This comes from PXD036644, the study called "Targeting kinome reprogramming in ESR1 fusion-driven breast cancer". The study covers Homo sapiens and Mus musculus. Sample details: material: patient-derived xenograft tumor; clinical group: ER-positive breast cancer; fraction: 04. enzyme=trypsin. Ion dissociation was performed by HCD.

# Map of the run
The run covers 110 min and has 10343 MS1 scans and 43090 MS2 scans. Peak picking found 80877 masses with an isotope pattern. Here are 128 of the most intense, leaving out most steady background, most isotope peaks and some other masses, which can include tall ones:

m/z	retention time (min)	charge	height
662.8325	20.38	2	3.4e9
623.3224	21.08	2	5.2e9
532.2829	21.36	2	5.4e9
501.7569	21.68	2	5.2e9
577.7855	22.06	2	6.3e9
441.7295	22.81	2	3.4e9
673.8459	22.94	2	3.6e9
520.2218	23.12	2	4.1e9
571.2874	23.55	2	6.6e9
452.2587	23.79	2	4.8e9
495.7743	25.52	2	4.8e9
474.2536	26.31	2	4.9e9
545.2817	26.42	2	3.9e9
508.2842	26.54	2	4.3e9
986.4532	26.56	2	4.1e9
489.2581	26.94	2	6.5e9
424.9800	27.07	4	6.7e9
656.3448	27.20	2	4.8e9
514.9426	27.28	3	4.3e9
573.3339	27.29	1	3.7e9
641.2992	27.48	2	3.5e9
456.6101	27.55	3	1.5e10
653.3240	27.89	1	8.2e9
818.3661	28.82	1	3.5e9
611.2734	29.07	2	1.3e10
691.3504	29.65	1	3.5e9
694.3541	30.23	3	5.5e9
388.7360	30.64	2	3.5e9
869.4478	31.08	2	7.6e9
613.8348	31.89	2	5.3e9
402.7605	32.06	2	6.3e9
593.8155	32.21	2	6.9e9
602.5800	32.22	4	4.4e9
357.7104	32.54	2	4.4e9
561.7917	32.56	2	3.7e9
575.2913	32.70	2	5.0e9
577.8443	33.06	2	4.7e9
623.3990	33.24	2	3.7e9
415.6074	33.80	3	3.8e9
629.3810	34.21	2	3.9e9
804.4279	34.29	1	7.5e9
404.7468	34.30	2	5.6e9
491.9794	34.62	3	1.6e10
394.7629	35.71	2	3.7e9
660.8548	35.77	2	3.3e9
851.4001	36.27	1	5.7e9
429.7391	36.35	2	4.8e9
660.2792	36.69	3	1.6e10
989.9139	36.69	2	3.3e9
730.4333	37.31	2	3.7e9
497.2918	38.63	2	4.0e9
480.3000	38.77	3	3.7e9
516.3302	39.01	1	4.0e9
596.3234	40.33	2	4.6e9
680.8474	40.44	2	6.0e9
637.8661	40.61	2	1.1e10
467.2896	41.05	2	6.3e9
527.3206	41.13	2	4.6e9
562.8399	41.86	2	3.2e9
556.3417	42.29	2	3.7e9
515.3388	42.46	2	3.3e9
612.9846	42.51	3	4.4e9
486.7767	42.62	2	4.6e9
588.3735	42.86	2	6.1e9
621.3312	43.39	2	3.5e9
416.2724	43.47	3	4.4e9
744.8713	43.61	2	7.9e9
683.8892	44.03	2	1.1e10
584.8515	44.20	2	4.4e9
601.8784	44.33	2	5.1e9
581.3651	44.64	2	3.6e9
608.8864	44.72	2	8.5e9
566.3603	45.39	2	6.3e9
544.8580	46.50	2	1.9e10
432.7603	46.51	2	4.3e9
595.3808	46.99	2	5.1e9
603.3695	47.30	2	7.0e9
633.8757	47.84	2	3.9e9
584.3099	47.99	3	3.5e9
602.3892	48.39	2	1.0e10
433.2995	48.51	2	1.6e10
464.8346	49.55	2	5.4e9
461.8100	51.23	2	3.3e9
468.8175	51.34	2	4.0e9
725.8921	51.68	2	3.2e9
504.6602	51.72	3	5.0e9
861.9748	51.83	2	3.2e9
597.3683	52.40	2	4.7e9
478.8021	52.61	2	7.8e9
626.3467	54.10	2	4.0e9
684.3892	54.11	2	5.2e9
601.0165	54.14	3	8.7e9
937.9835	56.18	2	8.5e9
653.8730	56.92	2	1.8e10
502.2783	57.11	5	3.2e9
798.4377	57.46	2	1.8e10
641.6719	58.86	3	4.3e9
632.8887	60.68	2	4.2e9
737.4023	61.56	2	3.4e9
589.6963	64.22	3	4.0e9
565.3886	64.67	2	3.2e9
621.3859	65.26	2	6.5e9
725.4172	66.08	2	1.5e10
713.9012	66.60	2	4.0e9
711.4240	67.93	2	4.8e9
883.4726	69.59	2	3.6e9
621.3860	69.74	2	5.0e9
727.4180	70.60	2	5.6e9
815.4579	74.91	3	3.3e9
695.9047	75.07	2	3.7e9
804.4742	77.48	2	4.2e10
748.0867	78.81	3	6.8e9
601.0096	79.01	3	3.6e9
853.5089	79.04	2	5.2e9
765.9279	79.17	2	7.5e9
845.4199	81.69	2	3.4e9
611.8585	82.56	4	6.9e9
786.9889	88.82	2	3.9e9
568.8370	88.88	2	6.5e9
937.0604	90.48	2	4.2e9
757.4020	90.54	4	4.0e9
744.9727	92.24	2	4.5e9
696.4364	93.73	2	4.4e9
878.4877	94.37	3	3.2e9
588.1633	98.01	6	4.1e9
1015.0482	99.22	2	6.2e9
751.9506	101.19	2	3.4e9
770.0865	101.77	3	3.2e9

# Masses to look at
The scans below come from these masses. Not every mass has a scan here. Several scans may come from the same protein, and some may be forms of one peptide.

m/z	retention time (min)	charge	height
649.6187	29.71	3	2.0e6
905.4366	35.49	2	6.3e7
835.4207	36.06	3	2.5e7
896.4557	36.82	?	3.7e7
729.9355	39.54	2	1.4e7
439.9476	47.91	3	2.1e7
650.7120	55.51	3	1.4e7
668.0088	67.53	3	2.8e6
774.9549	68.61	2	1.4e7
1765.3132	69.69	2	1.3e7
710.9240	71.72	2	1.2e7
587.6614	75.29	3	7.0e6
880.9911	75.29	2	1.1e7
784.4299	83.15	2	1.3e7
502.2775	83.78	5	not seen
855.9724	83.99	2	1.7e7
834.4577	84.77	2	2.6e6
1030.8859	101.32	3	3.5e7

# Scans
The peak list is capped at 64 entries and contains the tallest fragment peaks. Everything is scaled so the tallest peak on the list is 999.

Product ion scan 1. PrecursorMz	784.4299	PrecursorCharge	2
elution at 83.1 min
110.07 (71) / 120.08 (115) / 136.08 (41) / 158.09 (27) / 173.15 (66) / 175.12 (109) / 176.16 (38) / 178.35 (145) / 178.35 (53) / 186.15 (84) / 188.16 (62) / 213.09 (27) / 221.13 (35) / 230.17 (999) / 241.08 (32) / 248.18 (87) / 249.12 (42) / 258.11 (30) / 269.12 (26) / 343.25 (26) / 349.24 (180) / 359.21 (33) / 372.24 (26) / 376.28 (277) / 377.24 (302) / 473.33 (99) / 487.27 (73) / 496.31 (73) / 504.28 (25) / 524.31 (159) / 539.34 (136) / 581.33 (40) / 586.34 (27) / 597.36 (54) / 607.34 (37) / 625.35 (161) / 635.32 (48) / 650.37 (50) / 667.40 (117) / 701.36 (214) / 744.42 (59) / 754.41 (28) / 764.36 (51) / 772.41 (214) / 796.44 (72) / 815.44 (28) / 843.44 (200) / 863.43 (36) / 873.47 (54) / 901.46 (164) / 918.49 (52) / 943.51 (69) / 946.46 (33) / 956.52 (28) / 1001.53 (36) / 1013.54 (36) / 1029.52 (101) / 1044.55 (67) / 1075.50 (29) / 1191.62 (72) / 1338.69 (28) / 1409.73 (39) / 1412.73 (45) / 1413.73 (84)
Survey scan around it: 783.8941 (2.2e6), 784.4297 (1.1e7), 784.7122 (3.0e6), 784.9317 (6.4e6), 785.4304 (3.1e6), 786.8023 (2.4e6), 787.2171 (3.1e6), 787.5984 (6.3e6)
Fragment matches: {"120.08": "F immonium", "136.08": "Y immonium", "230.17": "whole tag", "349.24": "a1", "376.28": "y1", "377.24": "b1", "496.31": "a2", "524.31": "b2", "539.34": "y2", "597.36": "a3", "607.34": "b3-H2O", "625.35": "b3", "650.37": "y3-NH3", "667.40": "y3", "754.41": "b4-H2O", "796.44": "y4", "873.47": "a5", "901.46": "b5", "943.51": "y5", "1001.53": "a6", "1029.52": "b6", "1044.55": "y6", "1191.62": "y7"}
Suggested sequence: (+229.16)-FFTFEQYK(+229.16)
Probability: 99%
Close rivals: -
Protein: Mitochondrial 2-oxodicarboxylate carrier (SLC25A21, Q9BQT8, Homo sapiens)

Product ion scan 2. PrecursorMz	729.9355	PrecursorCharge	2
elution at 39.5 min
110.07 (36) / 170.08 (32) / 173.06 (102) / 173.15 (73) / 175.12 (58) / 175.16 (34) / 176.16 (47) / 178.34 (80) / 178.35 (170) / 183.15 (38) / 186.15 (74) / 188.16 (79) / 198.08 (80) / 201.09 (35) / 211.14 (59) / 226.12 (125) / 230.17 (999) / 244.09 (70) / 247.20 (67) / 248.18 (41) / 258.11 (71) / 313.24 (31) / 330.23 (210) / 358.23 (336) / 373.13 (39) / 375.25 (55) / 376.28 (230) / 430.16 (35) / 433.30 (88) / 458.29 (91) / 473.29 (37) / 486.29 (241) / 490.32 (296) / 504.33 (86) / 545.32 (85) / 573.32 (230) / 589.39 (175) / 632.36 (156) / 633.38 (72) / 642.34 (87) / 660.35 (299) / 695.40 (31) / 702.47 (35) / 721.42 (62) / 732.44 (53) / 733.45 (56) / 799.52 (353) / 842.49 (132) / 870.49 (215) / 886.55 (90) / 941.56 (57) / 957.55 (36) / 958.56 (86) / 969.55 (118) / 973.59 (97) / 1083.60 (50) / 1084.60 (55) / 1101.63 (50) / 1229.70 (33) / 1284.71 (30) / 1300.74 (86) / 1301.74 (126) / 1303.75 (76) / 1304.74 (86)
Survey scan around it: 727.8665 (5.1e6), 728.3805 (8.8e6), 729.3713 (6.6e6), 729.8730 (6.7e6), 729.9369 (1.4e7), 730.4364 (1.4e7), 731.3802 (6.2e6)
Fragment matches: {"183.15": "internal PL-CO", "211.14": "internal PL", "230.17": "whole tag", "330.23": "a1", "358.23": "b1", "376.28": "y1", "458.29": "a2", "473.29": "y2-NH3", "486.29": "b2", "490.32": "y2", "545.32": "a3", "573.32": "b3", "589.39": "y3", "632.36": "a4", "642.34": "b4-H2O", "660.35": "b4", "702.47": "y4", "721.42": "precursor-NH3++", "799.52": "y5", "842.49": "a6", "870.49": "b6", "886.55": "y6", "941.56": "a7", "969.55": "b7", "973.59": "y7", "1083.60": "b8", "1084.60": "b8 isotope", "1101.63": "y8"}
Suggested sequence: (+229.16)-QQSSPLVNK(+229.16)
Probability: 99%
Close rivals: -
Protein: G patch domain-containing protein 1 (GPATCH1, Q9BRR8, Homo sapiens)

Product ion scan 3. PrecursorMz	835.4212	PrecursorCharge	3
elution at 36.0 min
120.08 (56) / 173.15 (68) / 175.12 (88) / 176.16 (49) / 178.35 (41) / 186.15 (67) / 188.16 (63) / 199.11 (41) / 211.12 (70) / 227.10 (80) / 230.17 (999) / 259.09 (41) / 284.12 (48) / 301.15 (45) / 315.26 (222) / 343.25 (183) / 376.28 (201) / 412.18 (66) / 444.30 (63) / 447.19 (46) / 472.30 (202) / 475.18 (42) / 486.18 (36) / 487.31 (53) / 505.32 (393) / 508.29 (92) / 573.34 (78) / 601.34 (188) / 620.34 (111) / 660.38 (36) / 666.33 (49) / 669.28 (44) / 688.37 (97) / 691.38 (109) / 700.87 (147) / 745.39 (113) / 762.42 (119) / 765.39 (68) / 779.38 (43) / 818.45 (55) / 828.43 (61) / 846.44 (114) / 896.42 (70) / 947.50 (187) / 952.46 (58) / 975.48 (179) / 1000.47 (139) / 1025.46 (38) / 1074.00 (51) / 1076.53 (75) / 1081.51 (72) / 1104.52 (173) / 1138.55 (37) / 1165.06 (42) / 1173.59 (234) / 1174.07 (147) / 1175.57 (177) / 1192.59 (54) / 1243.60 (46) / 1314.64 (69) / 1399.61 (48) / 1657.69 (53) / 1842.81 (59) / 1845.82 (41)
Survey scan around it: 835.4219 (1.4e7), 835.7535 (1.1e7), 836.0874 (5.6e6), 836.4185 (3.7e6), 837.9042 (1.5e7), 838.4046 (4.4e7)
Fragment matches: {"199.11": "internal PE-CO", "227.10": "internal PE", "230.17": "whole tag", "259.09": "internal EE", "284.12": "internal PEG", "315.26": "a1", "343.25": "b1", "376.28": "y1", "412.18": "internal PEGQ", "444.30": "a2", "472.30": "b2", "487.31": "y2-H2O", "505.32": "y2", "573.34": "a3", "601.34": "b3", "620.34": "y3", "660.38": "a4", "666.33": "b10++", "688.37": "b4", "691.38": "y4", "700.87": "y11++", "745.39": "b5", "762.42": "y5", "765.39": "y12++", "779.38": "b12++", "818.45": "a6", "828.43": "b6-H2O", "846.44": "b6", "947.50": "y7", "952.46": "y16++", "975.48": "b7", "1000.47": "b17++", "1076.53": "y8", "1081.51": "y18++", "1104.52": "b8", "1173.59": "y9", "1175.57": "b9", "1314.64": "b10-NH3"}
Suggested sequence: (+229.16)-IEESGTEEARPEGQAADEK(+229.16)
Probability: 99%
Close rivals: -
Protein: SWI/SNF complex subunit SMARCC2 (Smarcc2, Q6PDG5, Mus musculus)

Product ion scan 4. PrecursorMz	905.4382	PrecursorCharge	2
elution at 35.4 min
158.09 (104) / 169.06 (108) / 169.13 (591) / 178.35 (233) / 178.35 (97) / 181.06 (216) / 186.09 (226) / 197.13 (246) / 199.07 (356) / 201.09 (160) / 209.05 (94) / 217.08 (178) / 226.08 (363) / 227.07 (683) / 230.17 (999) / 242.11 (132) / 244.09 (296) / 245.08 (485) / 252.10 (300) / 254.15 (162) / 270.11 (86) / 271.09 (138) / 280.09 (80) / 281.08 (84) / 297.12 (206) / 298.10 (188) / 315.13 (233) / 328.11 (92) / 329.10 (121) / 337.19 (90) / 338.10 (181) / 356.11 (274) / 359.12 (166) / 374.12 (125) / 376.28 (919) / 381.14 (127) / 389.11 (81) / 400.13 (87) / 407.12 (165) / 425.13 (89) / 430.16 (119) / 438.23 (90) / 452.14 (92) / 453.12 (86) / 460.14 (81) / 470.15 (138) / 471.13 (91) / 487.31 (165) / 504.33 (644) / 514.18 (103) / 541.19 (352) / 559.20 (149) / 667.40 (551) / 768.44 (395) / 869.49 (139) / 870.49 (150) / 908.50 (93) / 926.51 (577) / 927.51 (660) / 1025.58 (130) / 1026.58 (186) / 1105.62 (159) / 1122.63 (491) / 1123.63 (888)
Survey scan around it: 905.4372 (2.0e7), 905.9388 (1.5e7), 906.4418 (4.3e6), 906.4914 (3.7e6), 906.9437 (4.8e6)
Fragment matches: {"158.09": "internal NA-CO", "169.13": "internal PV-CO", "186.09": "internal NA", "197.13": "internal PV", "201.09": "internal AE", "217.08": "a2", "226.08": "internal EN-H2O", "227.07": "b2-H2O", "230.17": "whole tag", "244.09": "internal EN", "245.08": "b2", "254.15": "internal PVG", "297.12": "internal ENA-H2O", "315.13": "internal ENA", "356.11": "b3-H2O", "359.12": "internal DEN", "374.12": "b3", "376.28": "y1", "430.16": "internal DENA", "470.15": "b4-H2O", "471.13": "b4-NH3", "487.31": "y2-NH3", "504.33": "y2", "541.19": "b5-H2O", "559.20": "b5", "667.40": "y3", "768.44": "y4", "869.49": "y5", "870.49": "y5 isotope", "908.50": "y6-H2O", "926.51": "y6", "927.51": "y6 isotope", "1025.58": "y7", "1122.63": "y8"}
Suggested sequence: EDENAEPVGTTYQK(+229.16)
Probability: 99%
Close rivals: -
Protein: Drebrin (DBN1, Q16643, Homo sapiens)

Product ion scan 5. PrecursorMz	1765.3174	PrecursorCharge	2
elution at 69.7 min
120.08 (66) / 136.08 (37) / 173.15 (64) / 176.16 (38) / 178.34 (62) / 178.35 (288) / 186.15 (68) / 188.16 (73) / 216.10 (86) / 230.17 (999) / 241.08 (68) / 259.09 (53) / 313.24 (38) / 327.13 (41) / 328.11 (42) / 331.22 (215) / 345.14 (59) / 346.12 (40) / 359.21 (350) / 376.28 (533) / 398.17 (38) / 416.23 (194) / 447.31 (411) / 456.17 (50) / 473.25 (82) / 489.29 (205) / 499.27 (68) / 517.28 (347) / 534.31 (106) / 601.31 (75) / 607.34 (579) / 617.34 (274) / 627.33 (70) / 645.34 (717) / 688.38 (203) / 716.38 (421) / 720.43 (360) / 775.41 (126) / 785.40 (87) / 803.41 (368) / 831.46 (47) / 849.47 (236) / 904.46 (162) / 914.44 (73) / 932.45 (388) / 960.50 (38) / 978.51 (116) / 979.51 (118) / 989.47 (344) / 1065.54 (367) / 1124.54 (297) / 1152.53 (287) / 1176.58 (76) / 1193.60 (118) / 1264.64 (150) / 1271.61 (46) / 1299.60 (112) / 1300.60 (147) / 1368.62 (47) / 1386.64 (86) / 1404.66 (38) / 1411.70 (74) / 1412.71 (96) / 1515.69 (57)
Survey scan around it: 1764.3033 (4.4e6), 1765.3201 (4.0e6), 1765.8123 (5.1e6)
Fragment matches: {"120.08": "F immonium", "136.08": "Y immonium", "216.10": "internal SQ", "230.17": "whole tag", "241.08": "internal EE-H2O", "259.09": "internal EE", "327.13": "internal SQE-H2O", "328.11": "internal SEE-H2O", "331.22": "a1", "345.14": "internal SQE", "346.12": "internal SEE", "359.21": "b1", "376.28": "y1", "416.23": "b2", "447.31": "y2", "489.29": "a3", "499.27": "b3-H2O", "517.28": "b3", "607.34": "y3", "617.34": "a4", "627.33": "b4-H2O", "645.34": "b4", "688.38": "a5", "716.38": "b5", "720.43": "y4", "775.41": "a6", "785.40": "b6-H2O", "803.41": "b6", "831.46": "y5-H2O", "849.47": "y5", "904.46": "a7", "914.44": "b7-H2O", "932.45": "b7", "960.50": "y6-H2O", "978.51": "y6", "979.51": "y6 isotope", "989.47": "b8", "1065.54": "y7", "1124.54": "a9", "1152.53": "b9", "1176.58": "y8-NH3", "1193.60": "y8", "1264.64": "y9", "1271.61": "a10", "1299.60": "b10", "1300.60": "b10 isotope", "1368.62": "b11-H2O", "1386.64": "b11", "1411.70": "y10", "1412.71": "y10 isotope"}
Suggested sequence: (+229.16)-EGTQASEGYFSQSQEEEFAQSEELC(+57.02)AK(+229.16) as its M+2 isotope
Probability: 95%
Close rivals: -
Protein: Drebrin (DBN1, Q16643, Homo sapiens)

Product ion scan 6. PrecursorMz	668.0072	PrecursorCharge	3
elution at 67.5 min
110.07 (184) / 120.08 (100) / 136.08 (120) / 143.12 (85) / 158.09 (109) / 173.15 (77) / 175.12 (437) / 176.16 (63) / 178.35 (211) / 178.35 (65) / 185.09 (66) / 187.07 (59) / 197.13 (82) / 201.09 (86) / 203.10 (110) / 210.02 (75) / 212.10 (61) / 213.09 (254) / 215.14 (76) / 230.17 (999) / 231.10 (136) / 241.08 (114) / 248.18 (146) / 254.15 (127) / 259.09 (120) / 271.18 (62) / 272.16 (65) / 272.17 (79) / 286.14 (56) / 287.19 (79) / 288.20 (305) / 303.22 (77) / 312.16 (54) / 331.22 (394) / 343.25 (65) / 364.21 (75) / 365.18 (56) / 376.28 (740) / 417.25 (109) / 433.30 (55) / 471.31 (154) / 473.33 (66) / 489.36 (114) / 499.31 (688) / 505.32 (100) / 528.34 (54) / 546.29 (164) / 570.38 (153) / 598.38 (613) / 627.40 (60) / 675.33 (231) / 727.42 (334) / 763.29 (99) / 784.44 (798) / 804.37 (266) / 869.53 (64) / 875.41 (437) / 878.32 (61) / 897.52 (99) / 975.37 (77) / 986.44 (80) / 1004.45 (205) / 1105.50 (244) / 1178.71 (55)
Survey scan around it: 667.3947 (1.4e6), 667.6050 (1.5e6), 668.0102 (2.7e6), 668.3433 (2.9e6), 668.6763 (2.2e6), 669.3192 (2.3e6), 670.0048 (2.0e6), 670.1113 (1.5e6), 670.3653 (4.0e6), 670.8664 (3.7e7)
Fragment matches: {"158.09": "y1-NH3", "175.12": "y1", "187.07": "internal EG", "197.13": "internal LT-H2O", "201.09": "internal EA", "203.10": "internal TE-CO", "213.09": "internal TE-H2O", "215.14": "internal LT", "230.17": "whole tag", "231.10": "internal TE", "241.08": "internal EE-H2O", "254.15": "internal GLT-H2O", "259.09": "internal EE", "271.18": "y2-NH3", "272.16": "internal GLT", "286.14": "internal VEG", "288.20": "y2", "303.22": "a1", "331.22": "b1", "417.25": "y3", "471.31": "a3", "499.31": "b3", "546.29": "y4", "570.38": "a4", "598.38": "b4", "675.33": "y5", "727.42": "b5", "784.44": "b6", "804.37": "y6", "869.53": "a7", "875.41": "y7", "897.52": "b7", "986.44": "y8-H2O", "1004.45": "y8", "1105.50": "y9"}
Suggested sequence: (+229.16)-TPAVEGLTEAEEEELR
Probability: 99%
Close rivals: -
Protein: Isoform 3 of Tumor protein D54 (TPD52L2, O43399-3, Homo sapiens) (or a close relative)

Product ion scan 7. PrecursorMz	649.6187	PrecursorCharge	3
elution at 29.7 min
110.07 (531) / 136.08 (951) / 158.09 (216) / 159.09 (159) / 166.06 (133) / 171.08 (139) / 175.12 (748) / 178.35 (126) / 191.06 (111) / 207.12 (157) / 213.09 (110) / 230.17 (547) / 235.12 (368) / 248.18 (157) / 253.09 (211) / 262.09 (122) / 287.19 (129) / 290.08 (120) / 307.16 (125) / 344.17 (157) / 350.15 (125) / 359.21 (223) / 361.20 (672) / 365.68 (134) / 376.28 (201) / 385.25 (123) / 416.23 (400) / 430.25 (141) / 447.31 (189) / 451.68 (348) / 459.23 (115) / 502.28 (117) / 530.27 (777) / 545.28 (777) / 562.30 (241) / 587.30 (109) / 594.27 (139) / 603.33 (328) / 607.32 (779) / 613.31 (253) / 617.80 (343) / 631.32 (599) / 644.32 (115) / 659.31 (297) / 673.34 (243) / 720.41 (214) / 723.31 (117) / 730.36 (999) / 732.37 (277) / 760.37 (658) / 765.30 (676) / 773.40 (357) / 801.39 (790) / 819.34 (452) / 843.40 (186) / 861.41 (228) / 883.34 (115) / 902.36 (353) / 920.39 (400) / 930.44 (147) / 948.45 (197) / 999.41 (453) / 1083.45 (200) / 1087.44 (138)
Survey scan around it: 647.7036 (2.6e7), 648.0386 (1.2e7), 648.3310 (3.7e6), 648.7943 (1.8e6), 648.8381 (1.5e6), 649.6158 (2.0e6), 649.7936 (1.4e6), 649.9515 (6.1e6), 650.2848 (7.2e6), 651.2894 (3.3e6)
Fragment matches: {"110.07": "H immonium", "158.09": "y1-NH3", "159.09": "W immonium", "175.12": "y1", "230.17": "whole tag", "287.19": "b1", "344.17": "y2-NH3", "350.15": "internal PHD", "361.20": "y2", "416.23": "b2", "451.68": "y6++", "502.28": "a3", "530.27": "b3", "603.33": "a4", "613.31": "b4-H2O", "631.32": "b4", "732.37": "a5", "760.37": "b5", "765.30": "y5", "843.40": "b6-H2O", "861.41": "b6", "902.36": "y6", "930.44": "b7-H2O", "948.45": "b7", "999.41": "y7"}
Suggested sequence: (+229.16)-GENTETSPHDC(+57.02)EWR
Probability: 99%
Close rivals: -
Protein: Host cell factor 2 (HCFC2, Q9Y5Z7, Homo sapiens)

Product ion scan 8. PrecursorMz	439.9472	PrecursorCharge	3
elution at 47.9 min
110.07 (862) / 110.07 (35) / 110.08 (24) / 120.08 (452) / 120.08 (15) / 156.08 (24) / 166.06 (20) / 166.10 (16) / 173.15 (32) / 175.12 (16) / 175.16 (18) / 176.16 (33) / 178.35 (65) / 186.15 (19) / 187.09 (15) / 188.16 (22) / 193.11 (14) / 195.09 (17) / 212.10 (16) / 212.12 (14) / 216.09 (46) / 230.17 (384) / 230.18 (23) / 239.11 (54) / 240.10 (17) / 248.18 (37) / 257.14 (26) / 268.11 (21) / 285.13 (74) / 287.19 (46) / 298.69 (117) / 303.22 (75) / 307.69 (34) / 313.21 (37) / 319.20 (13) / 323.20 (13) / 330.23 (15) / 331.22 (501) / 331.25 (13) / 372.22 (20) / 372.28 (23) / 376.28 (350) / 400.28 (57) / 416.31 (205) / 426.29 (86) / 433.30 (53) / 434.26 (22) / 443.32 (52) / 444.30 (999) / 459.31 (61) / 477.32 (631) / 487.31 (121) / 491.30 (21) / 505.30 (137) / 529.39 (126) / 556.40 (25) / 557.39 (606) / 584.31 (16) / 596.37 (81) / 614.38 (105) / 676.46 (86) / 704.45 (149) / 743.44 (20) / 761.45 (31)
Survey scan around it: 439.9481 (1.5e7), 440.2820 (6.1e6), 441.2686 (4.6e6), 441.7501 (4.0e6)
Fragment matches: {"110.07": "H immonium", "120.08": "F immonium", "230.17": "whole tag", "239.11": "internal HT", "257.14": "internal FH-CO", "285.13": "internal FH", "298.69": "y3-H2O++", "303.22": "a1", "307.69": "y3++", "331.22": "b1", "372.22": "y4-H2O++", "376.28": "y1", "416.31": "a2", "426.29": "b2-H2O", "444.30": "b2", "459.31": "y2-H2O", "477.32": "y2", "529.39": "a3", "557.39": "b3", "596.37": "y3-H2O", "614.38": "y3", "676.46": "a4", "704.45": "b4", "743.44": "y4-H2O", "761.45": "y4"}
Suggested sequence: (+229.16)-TIIFHTK(+229.16)
Probability: 99%
Close rivals: -
Protein: Nck-associated protein 1 (NCKAP1, Q9Y2A7, Homo sapiens)

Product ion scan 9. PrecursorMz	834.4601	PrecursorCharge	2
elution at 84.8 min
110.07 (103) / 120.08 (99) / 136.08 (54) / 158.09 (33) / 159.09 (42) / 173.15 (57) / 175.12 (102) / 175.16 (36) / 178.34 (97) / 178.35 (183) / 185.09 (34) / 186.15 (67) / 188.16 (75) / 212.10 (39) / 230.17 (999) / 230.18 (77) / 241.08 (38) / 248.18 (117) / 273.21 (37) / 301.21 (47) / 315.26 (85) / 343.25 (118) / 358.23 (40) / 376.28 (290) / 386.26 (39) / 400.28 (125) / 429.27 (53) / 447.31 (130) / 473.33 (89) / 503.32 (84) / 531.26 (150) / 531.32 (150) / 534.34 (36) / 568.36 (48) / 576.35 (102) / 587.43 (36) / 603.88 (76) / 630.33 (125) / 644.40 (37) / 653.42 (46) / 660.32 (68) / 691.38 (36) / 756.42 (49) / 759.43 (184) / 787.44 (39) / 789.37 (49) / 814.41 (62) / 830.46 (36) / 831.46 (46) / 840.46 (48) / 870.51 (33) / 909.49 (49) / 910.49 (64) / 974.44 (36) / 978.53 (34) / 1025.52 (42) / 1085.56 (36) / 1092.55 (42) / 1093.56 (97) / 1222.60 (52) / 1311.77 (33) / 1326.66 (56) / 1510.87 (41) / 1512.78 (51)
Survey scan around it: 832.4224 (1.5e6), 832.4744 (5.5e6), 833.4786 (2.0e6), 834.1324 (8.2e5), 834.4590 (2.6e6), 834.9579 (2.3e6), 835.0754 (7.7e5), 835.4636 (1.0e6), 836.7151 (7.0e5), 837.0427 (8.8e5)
Fragment matches: {"120.08": "F immonium", "230.17": "whole tag", "315.26": "a1", "343.25": "b1", "376.28": "y1", "400.28": "b2", "447.31": "y2", "503.32": "a3", "531.32": "b3", "576.35": "y3", "644.40": "b4", "691.38": "y4", "759.43": "b5", "830.46": "b6", "909.49": "y6", "1092.55": "b8"}
Suggested sequence: (+229.16)-LGMIDAFDEAK(+229.16)
Probability: 90%
Close rivals: -
Protein: Serpin B8 (SERPINB8, P50452, Homo sapiens)

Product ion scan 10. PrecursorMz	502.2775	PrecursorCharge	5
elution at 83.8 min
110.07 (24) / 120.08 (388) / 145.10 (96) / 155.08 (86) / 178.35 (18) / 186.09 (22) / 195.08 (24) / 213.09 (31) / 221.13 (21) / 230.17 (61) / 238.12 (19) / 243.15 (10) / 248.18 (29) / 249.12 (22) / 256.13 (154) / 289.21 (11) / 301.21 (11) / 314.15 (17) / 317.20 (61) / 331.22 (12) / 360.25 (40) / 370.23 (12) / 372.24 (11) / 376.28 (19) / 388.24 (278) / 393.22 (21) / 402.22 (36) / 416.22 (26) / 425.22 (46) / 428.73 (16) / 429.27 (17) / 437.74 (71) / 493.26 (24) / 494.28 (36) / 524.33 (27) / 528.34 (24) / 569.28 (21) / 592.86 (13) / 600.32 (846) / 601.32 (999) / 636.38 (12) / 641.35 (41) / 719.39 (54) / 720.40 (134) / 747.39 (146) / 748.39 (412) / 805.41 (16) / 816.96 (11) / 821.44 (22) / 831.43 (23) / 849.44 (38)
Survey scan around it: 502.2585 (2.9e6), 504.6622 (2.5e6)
Fragment matches: no ion series assigned
Suggested sequence: unassigned

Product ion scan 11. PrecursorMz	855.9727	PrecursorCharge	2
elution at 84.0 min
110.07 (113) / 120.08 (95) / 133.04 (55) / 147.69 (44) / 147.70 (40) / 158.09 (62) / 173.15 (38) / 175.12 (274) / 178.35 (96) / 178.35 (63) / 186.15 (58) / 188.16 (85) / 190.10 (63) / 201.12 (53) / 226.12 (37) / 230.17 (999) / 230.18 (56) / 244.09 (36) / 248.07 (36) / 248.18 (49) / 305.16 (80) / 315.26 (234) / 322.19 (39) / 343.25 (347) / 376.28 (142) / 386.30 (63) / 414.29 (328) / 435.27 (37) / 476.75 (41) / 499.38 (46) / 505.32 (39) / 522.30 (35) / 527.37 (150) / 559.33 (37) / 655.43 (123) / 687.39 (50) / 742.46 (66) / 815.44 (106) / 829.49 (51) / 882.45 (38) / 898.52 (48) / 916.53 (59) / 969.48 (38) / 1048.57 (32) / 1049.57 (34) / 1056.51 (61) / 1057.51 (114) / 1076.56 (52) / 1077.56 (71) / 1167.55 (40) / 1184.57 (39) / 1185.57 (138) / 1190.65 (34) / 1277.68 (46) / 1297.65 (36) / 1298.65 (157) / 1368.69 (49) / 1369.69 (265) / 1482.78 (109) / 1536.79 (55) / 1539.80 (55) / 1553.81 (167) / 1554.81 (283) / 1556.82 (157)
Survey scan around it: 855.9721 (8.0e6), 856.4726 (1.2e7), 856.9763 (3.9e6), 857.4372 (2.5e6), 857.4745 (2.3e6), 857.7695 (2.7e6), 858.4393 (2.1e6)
Fragment matches: {"120.08": "F immonium", "133.04": "C(cam) immonium", "158.09": "y1-NH3", "175.12": "y1", "230.17": "whole tag", "305.16": "y2-NH3", "315.26": "a1", "322.19": "y2", "343.25": "b1", "386.30": "a2", "414.29": "b2", "435.27": "y3", "499.38": "a3", "522.30": "y4", "527.37": "b3", "655.43": "b4", "742.46": "b5", "829.49": "b6", "882.45": "y7", "898.52": "b7-H2O", "916.53": "b7", "969.48": "y8", "1048.57": "a8", "1049.57": "a8 isotope", "1056.51": "y9", "1076.56": "b8", "1167.55": "y10-NH3", "1184.57": "y10", "1297.65": "y11", "1368.69": "y12"}
Suggested sequence: (+229.16)-LALQSSSC(+57.02)LSLFR
Probability: 99%
Close rivals: -
Protein: Nck-associated protein 1 (NCKAP1, Q9Y2A7, Homo sapiens)

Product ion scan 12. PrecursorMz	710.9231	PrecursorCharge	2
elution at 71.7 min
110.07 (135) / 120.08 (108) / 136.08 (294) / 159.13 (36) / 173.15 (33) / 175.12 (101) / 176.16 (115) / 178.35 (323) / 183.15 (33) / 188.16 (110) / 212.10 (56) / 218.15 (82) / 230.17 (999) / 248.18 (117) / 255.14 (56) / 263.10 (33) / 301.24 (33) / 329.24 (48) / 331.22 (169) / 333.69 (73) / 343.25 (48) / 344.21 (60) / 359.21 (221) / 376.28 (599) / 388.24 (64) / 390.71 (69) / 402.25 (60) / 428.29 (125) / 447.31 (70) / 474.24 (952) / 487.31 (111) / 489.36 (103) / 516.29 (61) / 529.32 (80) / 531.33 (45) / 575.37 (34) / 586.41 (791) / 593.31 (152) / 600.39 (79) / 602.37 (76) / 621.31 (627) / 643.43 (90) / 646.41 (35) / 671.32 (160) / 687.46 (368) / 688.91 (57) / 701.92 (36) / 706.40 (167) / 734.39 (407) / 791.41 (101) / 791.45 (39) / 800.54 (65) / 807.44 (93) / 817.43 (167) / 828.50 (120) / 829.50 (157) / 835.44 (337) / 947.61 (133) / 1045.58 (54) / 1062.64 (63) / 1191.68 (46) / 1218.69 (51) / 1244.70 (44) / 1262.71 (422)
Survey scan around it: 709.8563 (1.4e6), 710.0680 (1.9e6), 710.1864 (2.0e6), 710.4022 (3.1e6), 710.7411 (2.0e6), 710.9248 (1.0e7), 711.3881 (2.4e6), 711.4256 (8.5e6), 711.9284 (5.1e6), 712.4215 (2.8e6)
Fragment matches: {"120.08": "F immonium", "230.17": "whole tag", "263.10": "internal DF", "331.22": "a1", "359.21": "b1", "376.28": "y1", "474.24": "b2", "489.36": "y2", "586.41": "y3", "593.31": "a3", "621.31": "b3", "687.46": "y4", "701.92": "precursor-H2O++", "706.40": "a4", "734.39": "b4", "800.54": "y5", "807.44": "a5", "817.43": "b5-H2O", "835.44": "b5", "947.61": "y6", "1045.58": "b7", "1062.64": "y7"}
Suggested sequence: (+229.16)-EDFITPLK(+229.16)
Probability: 99%
Close rivals: -
Protein: Large ribosomal subunit protein mL40 (MRPL40, Q9NQ50, Homo sapiens)

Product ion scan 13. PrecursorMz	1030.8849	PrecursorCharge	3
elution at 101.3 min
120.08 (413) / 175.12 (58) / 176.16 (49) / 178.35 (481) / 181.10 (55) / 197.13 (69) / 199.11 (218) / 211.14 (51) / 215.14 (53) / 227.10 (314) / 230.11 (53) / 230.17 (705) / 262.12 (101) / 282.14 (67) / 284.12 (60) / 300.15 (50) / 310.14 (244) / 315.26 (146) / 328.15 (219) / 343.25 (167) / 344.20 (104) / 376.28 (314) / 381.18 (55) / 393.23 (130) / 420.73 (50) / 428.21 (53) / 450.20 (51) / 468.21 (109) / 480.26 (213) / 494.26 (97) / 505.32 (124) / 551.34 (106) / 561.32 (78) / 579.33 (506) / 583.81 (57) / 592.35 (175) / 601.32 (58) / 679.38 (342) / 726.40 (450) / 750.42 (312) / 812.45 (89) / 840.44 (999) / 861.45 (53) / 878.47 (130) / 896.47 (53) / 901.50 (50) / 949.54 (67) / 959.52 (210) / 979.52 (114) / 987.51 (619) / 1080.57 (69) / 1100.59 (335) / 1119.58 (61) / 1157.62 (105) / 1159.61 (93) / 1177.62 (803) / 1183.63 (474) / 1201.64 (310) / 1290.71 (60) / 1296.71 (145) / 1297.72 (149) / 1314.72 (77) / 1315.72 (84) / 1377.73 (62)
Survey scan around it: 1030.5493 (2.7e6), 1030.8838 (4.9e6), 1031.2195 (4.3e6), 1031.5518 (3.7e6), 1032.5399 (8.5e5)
Fragment matches: {"120.08": "F immonium", "181.10": "internal PT-H2O", "197.13": "internal LT-H2O", "199.11": "internal PT", "211.14": "internal LP", "215.14": "internal LT", "227.10": "internal PE", "230.11": "internal TQ", "230.17": "whole tag", "262.12": "internal FN", "282.14": "internal PTT-H2O", "300.15": "internal PTT", "310.14": "internal PET-H2O", "328.15": "internal PET", "376.28": "y1", "393.23": "b1", "428.21": "internal PTTQ", "480.26": "b2", "505.32": "y2", "551.34": "a3", "561.32": "b3-H2O", "579.33": "b3", "592.35": "y3", "679.38": "y4", "726.40": "b4", "750.42": "y5", "812.45": "a5", "840.44": "b5", "861.45": "y6-NH3", "878.47": "y6", "959.52": "a6", "979.52": "y7", "987.51": "b6", "1080.57": "y8", "1100.59": "b7", "1159.61": "y9-H2O", "1177.62": "y9", "1183.63": "b8-H2O", "1201.64": "b8", "1290.71": "y10", "1296.71": "b9-H2O", "1297.72": "b9-H2O isotope", "1314.72": "b9", "1315.72": "b9 isotope", "1377.73": "y11"}
Suggested sequence: (+229.16)-YSVFNFLTLPETASLPTTQASSEK(+229.16) as its M+1 isotope
Probability: 99%
Close rivals: -
Protein: G patch domain-containing protein 1 (GPATCH1, Q9BRR8, Homo sapiens)

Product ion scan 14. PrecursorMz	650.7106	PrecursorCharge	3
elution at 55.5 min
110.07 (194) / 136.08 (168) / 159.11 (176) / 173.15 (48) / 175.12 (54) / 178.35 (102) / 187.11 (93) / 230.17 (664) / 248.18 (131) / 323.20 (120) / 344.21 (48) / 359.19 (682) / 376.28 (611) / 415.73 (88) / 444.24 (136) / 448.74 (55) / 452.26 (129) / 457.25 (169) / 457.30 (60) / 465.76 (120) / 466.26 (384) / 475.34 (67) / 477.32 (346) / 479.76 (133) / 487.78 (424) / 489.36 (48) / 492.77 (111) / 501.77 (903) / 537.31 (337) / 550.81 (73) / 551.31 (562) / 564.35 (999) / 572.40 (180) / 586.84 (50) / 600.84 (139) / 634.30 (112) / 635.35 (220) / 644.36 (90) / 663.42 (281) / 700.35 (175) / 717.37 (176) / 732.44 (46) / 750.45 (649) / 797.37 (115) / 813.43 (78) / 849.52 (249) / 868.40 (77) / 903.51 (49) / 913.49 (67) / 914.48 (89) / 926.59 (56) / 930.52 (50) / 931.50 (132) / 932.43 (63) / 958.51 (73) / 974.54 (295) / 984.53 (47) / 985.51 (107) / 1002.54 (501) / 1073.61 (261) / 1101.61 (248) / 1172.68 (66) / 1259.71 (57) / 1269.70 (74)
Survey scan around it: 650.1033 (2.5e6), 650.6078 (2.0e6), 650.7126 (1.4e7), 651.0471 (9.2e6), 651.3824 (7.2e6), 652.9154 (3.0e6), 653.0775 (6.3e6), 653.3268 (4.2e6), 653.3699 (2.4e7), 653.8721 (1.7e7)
Fragment matches: {"159.11": "internal VS-CO", "187.11": "internal VS", "230.17": "whole tag", "359.19": "b4++", "376.28": "y1", "415.73": "b5++", "457.25": "b6-H2O++", "466.26": "b6++", "477.32": "y2", "492.77": "b7-H2O++", "501.77": "b7++", "551.31": "b8++", "564.35": "y3", "600.84": "b9++", "635.35": "b10-H2O++", "644.36": "b10++", "663.42": "y4", "700.35": "b4-NH3", "717.37": "b4", "732.44": "y5-H2O", "750.45": "y5", "813.43": "b5-NH3", "849.52": "y6", "903.51": "a6", "913.49": "b6-H2O", "914.48": "b6-NH3", "931.50": "b6", "974.54": "a7", "984.53": "b7-H2O", "985.51": "b7-NH3", "1002.54": "b7", "1073.61": "a8", "1101.61": "b8", "1269.70": "b10-H2O"}
Suggested sequence: (+229.16)-SREDLTAVVSVSTK(+229.16)
Probability: 99%
Close rivals: -
Protein: Tight junction protein 2 (TJP2, Q9UDY2, Homo sapiens)

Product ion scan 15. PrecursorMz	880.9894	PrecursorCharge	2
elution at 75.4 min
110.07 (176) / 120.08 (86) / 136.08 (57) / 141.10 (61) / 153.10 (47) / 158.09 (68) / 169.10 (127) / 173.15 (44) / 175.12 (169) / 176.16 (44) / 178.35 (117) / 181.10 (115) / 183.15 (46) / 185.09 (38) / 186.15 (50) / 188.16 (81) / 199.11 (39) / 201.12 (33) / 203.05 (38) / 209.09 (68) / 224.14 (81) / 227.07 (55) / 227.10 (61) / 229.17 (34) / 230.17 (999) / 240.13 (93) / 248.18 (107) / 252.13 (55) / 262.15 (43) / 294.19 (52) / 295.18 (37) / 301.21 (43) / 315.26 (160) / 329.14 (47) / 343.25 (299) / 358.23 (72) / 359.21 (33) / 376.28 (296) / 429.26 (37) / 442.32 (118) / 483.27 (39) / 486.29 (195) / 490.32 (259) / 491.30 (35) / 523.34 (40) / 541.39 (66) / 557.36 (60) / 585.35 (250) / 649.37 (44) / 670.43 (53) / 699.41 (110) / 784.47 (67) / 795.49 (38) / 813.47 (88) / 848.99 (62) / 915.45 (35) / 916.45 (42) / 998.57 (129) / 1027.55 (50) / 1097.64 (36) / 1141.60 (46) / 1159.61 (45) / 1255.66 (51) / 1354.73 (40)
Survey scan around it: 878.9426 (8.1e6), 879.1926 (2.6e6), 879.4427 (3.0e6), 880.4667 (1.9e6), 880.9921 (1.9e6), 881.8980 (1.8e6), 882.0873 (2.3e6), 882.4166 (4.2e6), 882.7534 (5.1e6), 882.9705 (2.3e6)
Fragment matches: {"158.09": "y1-NH3", "175.12": "y1", "230.17": "whole tag", "315.26": "a1", "343.25": "b1", "442.32": "b2", "541.39": "b3", "670.43": "b4", "699.41": "y6-CH4SO", "784.47": "b5", "848.99": "precursor-CH4SO++", "998.57": "b7", "1027.55": "y9-CH4SO", "1097.64": "b8", "1255.66": "y11-CH4SO", "1354.73": "y12-CH4SO"}
Suggested sequence: (+229.16)-LVVENVDVLTQM(+15.99)R
Probability: 85%
Close rivals: another sequence or form (prob. 15%)
Protein: Nck-associated protein 1 (NCKAP1, Q9Y2A7, Homo sapiens)

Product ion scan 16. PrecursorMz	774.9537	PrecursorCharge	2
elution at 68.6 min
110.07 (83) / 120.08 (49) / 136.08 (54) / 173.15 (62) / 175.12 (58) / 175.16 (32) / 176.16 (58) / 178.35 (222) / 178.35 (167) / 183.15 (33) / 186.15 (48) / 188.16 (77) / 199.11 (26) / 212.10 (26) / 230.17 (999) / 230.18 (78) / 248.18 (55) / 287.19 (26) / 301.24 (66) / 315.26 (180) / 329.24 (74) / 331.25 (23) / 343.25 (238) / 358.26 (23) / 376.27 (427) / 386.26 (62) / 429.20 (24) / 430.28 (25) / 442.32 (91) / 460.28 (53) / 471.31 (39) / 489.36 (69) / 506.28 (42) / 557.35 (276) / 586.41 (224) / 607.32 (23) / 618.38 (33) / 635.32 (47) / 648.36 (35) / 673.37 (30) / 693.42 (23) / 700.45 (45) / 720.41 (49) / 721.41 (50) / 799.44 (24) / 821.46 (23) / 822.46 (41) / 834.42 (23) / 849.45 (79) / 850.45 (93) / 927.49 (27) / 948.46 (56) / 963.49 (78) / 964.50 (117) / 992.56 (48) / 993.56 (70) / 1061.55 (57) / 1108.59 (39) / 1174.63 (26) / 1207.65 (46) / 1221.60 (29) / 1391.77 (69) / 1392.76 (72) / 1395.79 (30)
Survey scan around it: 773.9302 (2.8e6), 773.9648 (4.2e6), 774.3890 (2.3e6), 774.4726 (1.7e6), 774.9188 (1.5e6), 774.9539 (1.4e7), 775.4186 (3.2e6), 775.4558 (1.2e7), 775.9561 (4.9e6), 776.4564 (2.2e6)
Fragment matches: {"136.08": "Y immonium", "230.17": "whole tag", "315.26": "a1", "343.25": "b1", "358.26": "y1-H2O", "376.27": "y1", "442.32": "b2", "489.36": "y2", "557.35": "b3", "586.41": "y3", "700.45": "y4", "720.41": "b4", "821.46": "a5", "849.45": "b5", "963.49": "b6", "992.56": "y6"}
Suggested sequence: (+229.16)-IVDYENPLK(+229.16)
Probability: 99%
Close rivals: -
Protein: Nck-associated protein 1 (NCKAP1, Q9Y2A7, Homo sapiens)

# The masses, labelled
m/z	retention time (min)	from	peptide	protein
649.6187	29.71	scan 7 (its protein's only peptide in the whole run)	(+229.16)-GENTETSPHDC(+57.02)EWR	HCFC2 (rests on one peptide)
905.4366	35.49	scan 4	EDENAEPVGTTYQK(+229.16)	DBN1
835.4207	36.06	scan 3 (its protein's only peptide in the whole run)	(+229.16)-IEESGTEEARPEGQAADEK(+229.16)	Smarcc2 (rests on one peptide)
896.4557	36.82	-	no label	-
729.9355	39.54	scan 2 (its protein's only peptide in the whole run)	(+229.16)-QQSSPLVNK(+229.16)	GPATCH1 (rests on one peptide)
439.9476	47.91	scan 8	(+229.16)-TIIFHTK(+229.16)	NCKAP1
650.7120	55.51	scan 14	(+229.16)-SREDLTAVVSVSTK(+229.16)	TJP2
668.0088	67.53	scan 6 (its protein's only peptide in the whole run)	(+229.16)-TPAVEGLTEAEEEELR	TPD52L2 (or a close relative) (rests on one peptide)
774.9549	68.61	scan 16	(+229.16)-IVDYENPLK(+229.16)	NCKAP1
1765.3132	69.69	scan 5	(+229.16)-EGTQASEGYFSQSQEEEFAQSEELC(+57.02)AK(+229.16) as its M+2 isotope	DBN1
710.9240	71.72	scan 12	(+229.16)-EDFITPLK(+229.16)	MRPL40
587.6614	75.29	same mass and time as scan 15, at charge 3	(+229.16)-LVVENVDVLTQM(+15.99)R	NCKAP1
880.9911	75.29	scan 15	(+229.16)-LVVENVDVLTQM(+15.99)R	NCKAP1
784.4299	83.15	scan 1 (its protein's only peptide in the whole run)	(+229.16)-FFTFEQYK(+229.16)	SLC25A21 (rests on one peptide)
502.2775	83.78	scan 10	no label	-
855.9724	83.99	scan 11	(+229.16)-LALQSSSC(+57.02)LSLFR	NCKAP1
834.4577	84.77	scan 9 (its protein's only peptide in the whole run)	(+229.16)-LGMIDAFDEAK(+229.16)	SERPINB8 (rests on one peptide)
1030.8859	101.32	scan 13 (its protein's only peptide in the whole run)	(+229.16)-YSVFNFLTLPETASLPTTQASSEK(+229.16) as its M+1 isotope	GPATCH1 (rests on one peptide)

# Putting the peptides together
- Scans 2 and 13: 2 peptides of G patch domain-containing protein 1 (GPATCH1, Q9BRR8, Homo sapiens). These scans cover residues 645-668 and 712-720 of its 931 residues.
- Scans 4 and 5: 2 peptides of Drebrin (DBN1, Q16643, Homo sapiens). These scans cover residues 152-165 and 589-615 of its 649 residues.
- Scans 8, 11, 15 and 16: 4 peptides of Nck-associated protein 1 (NCKAP1, Q9Y2A7, Homo sapiens). These scans cover residues 182-190, 285-297, 518-524 and 869-881 of its 1128 residues.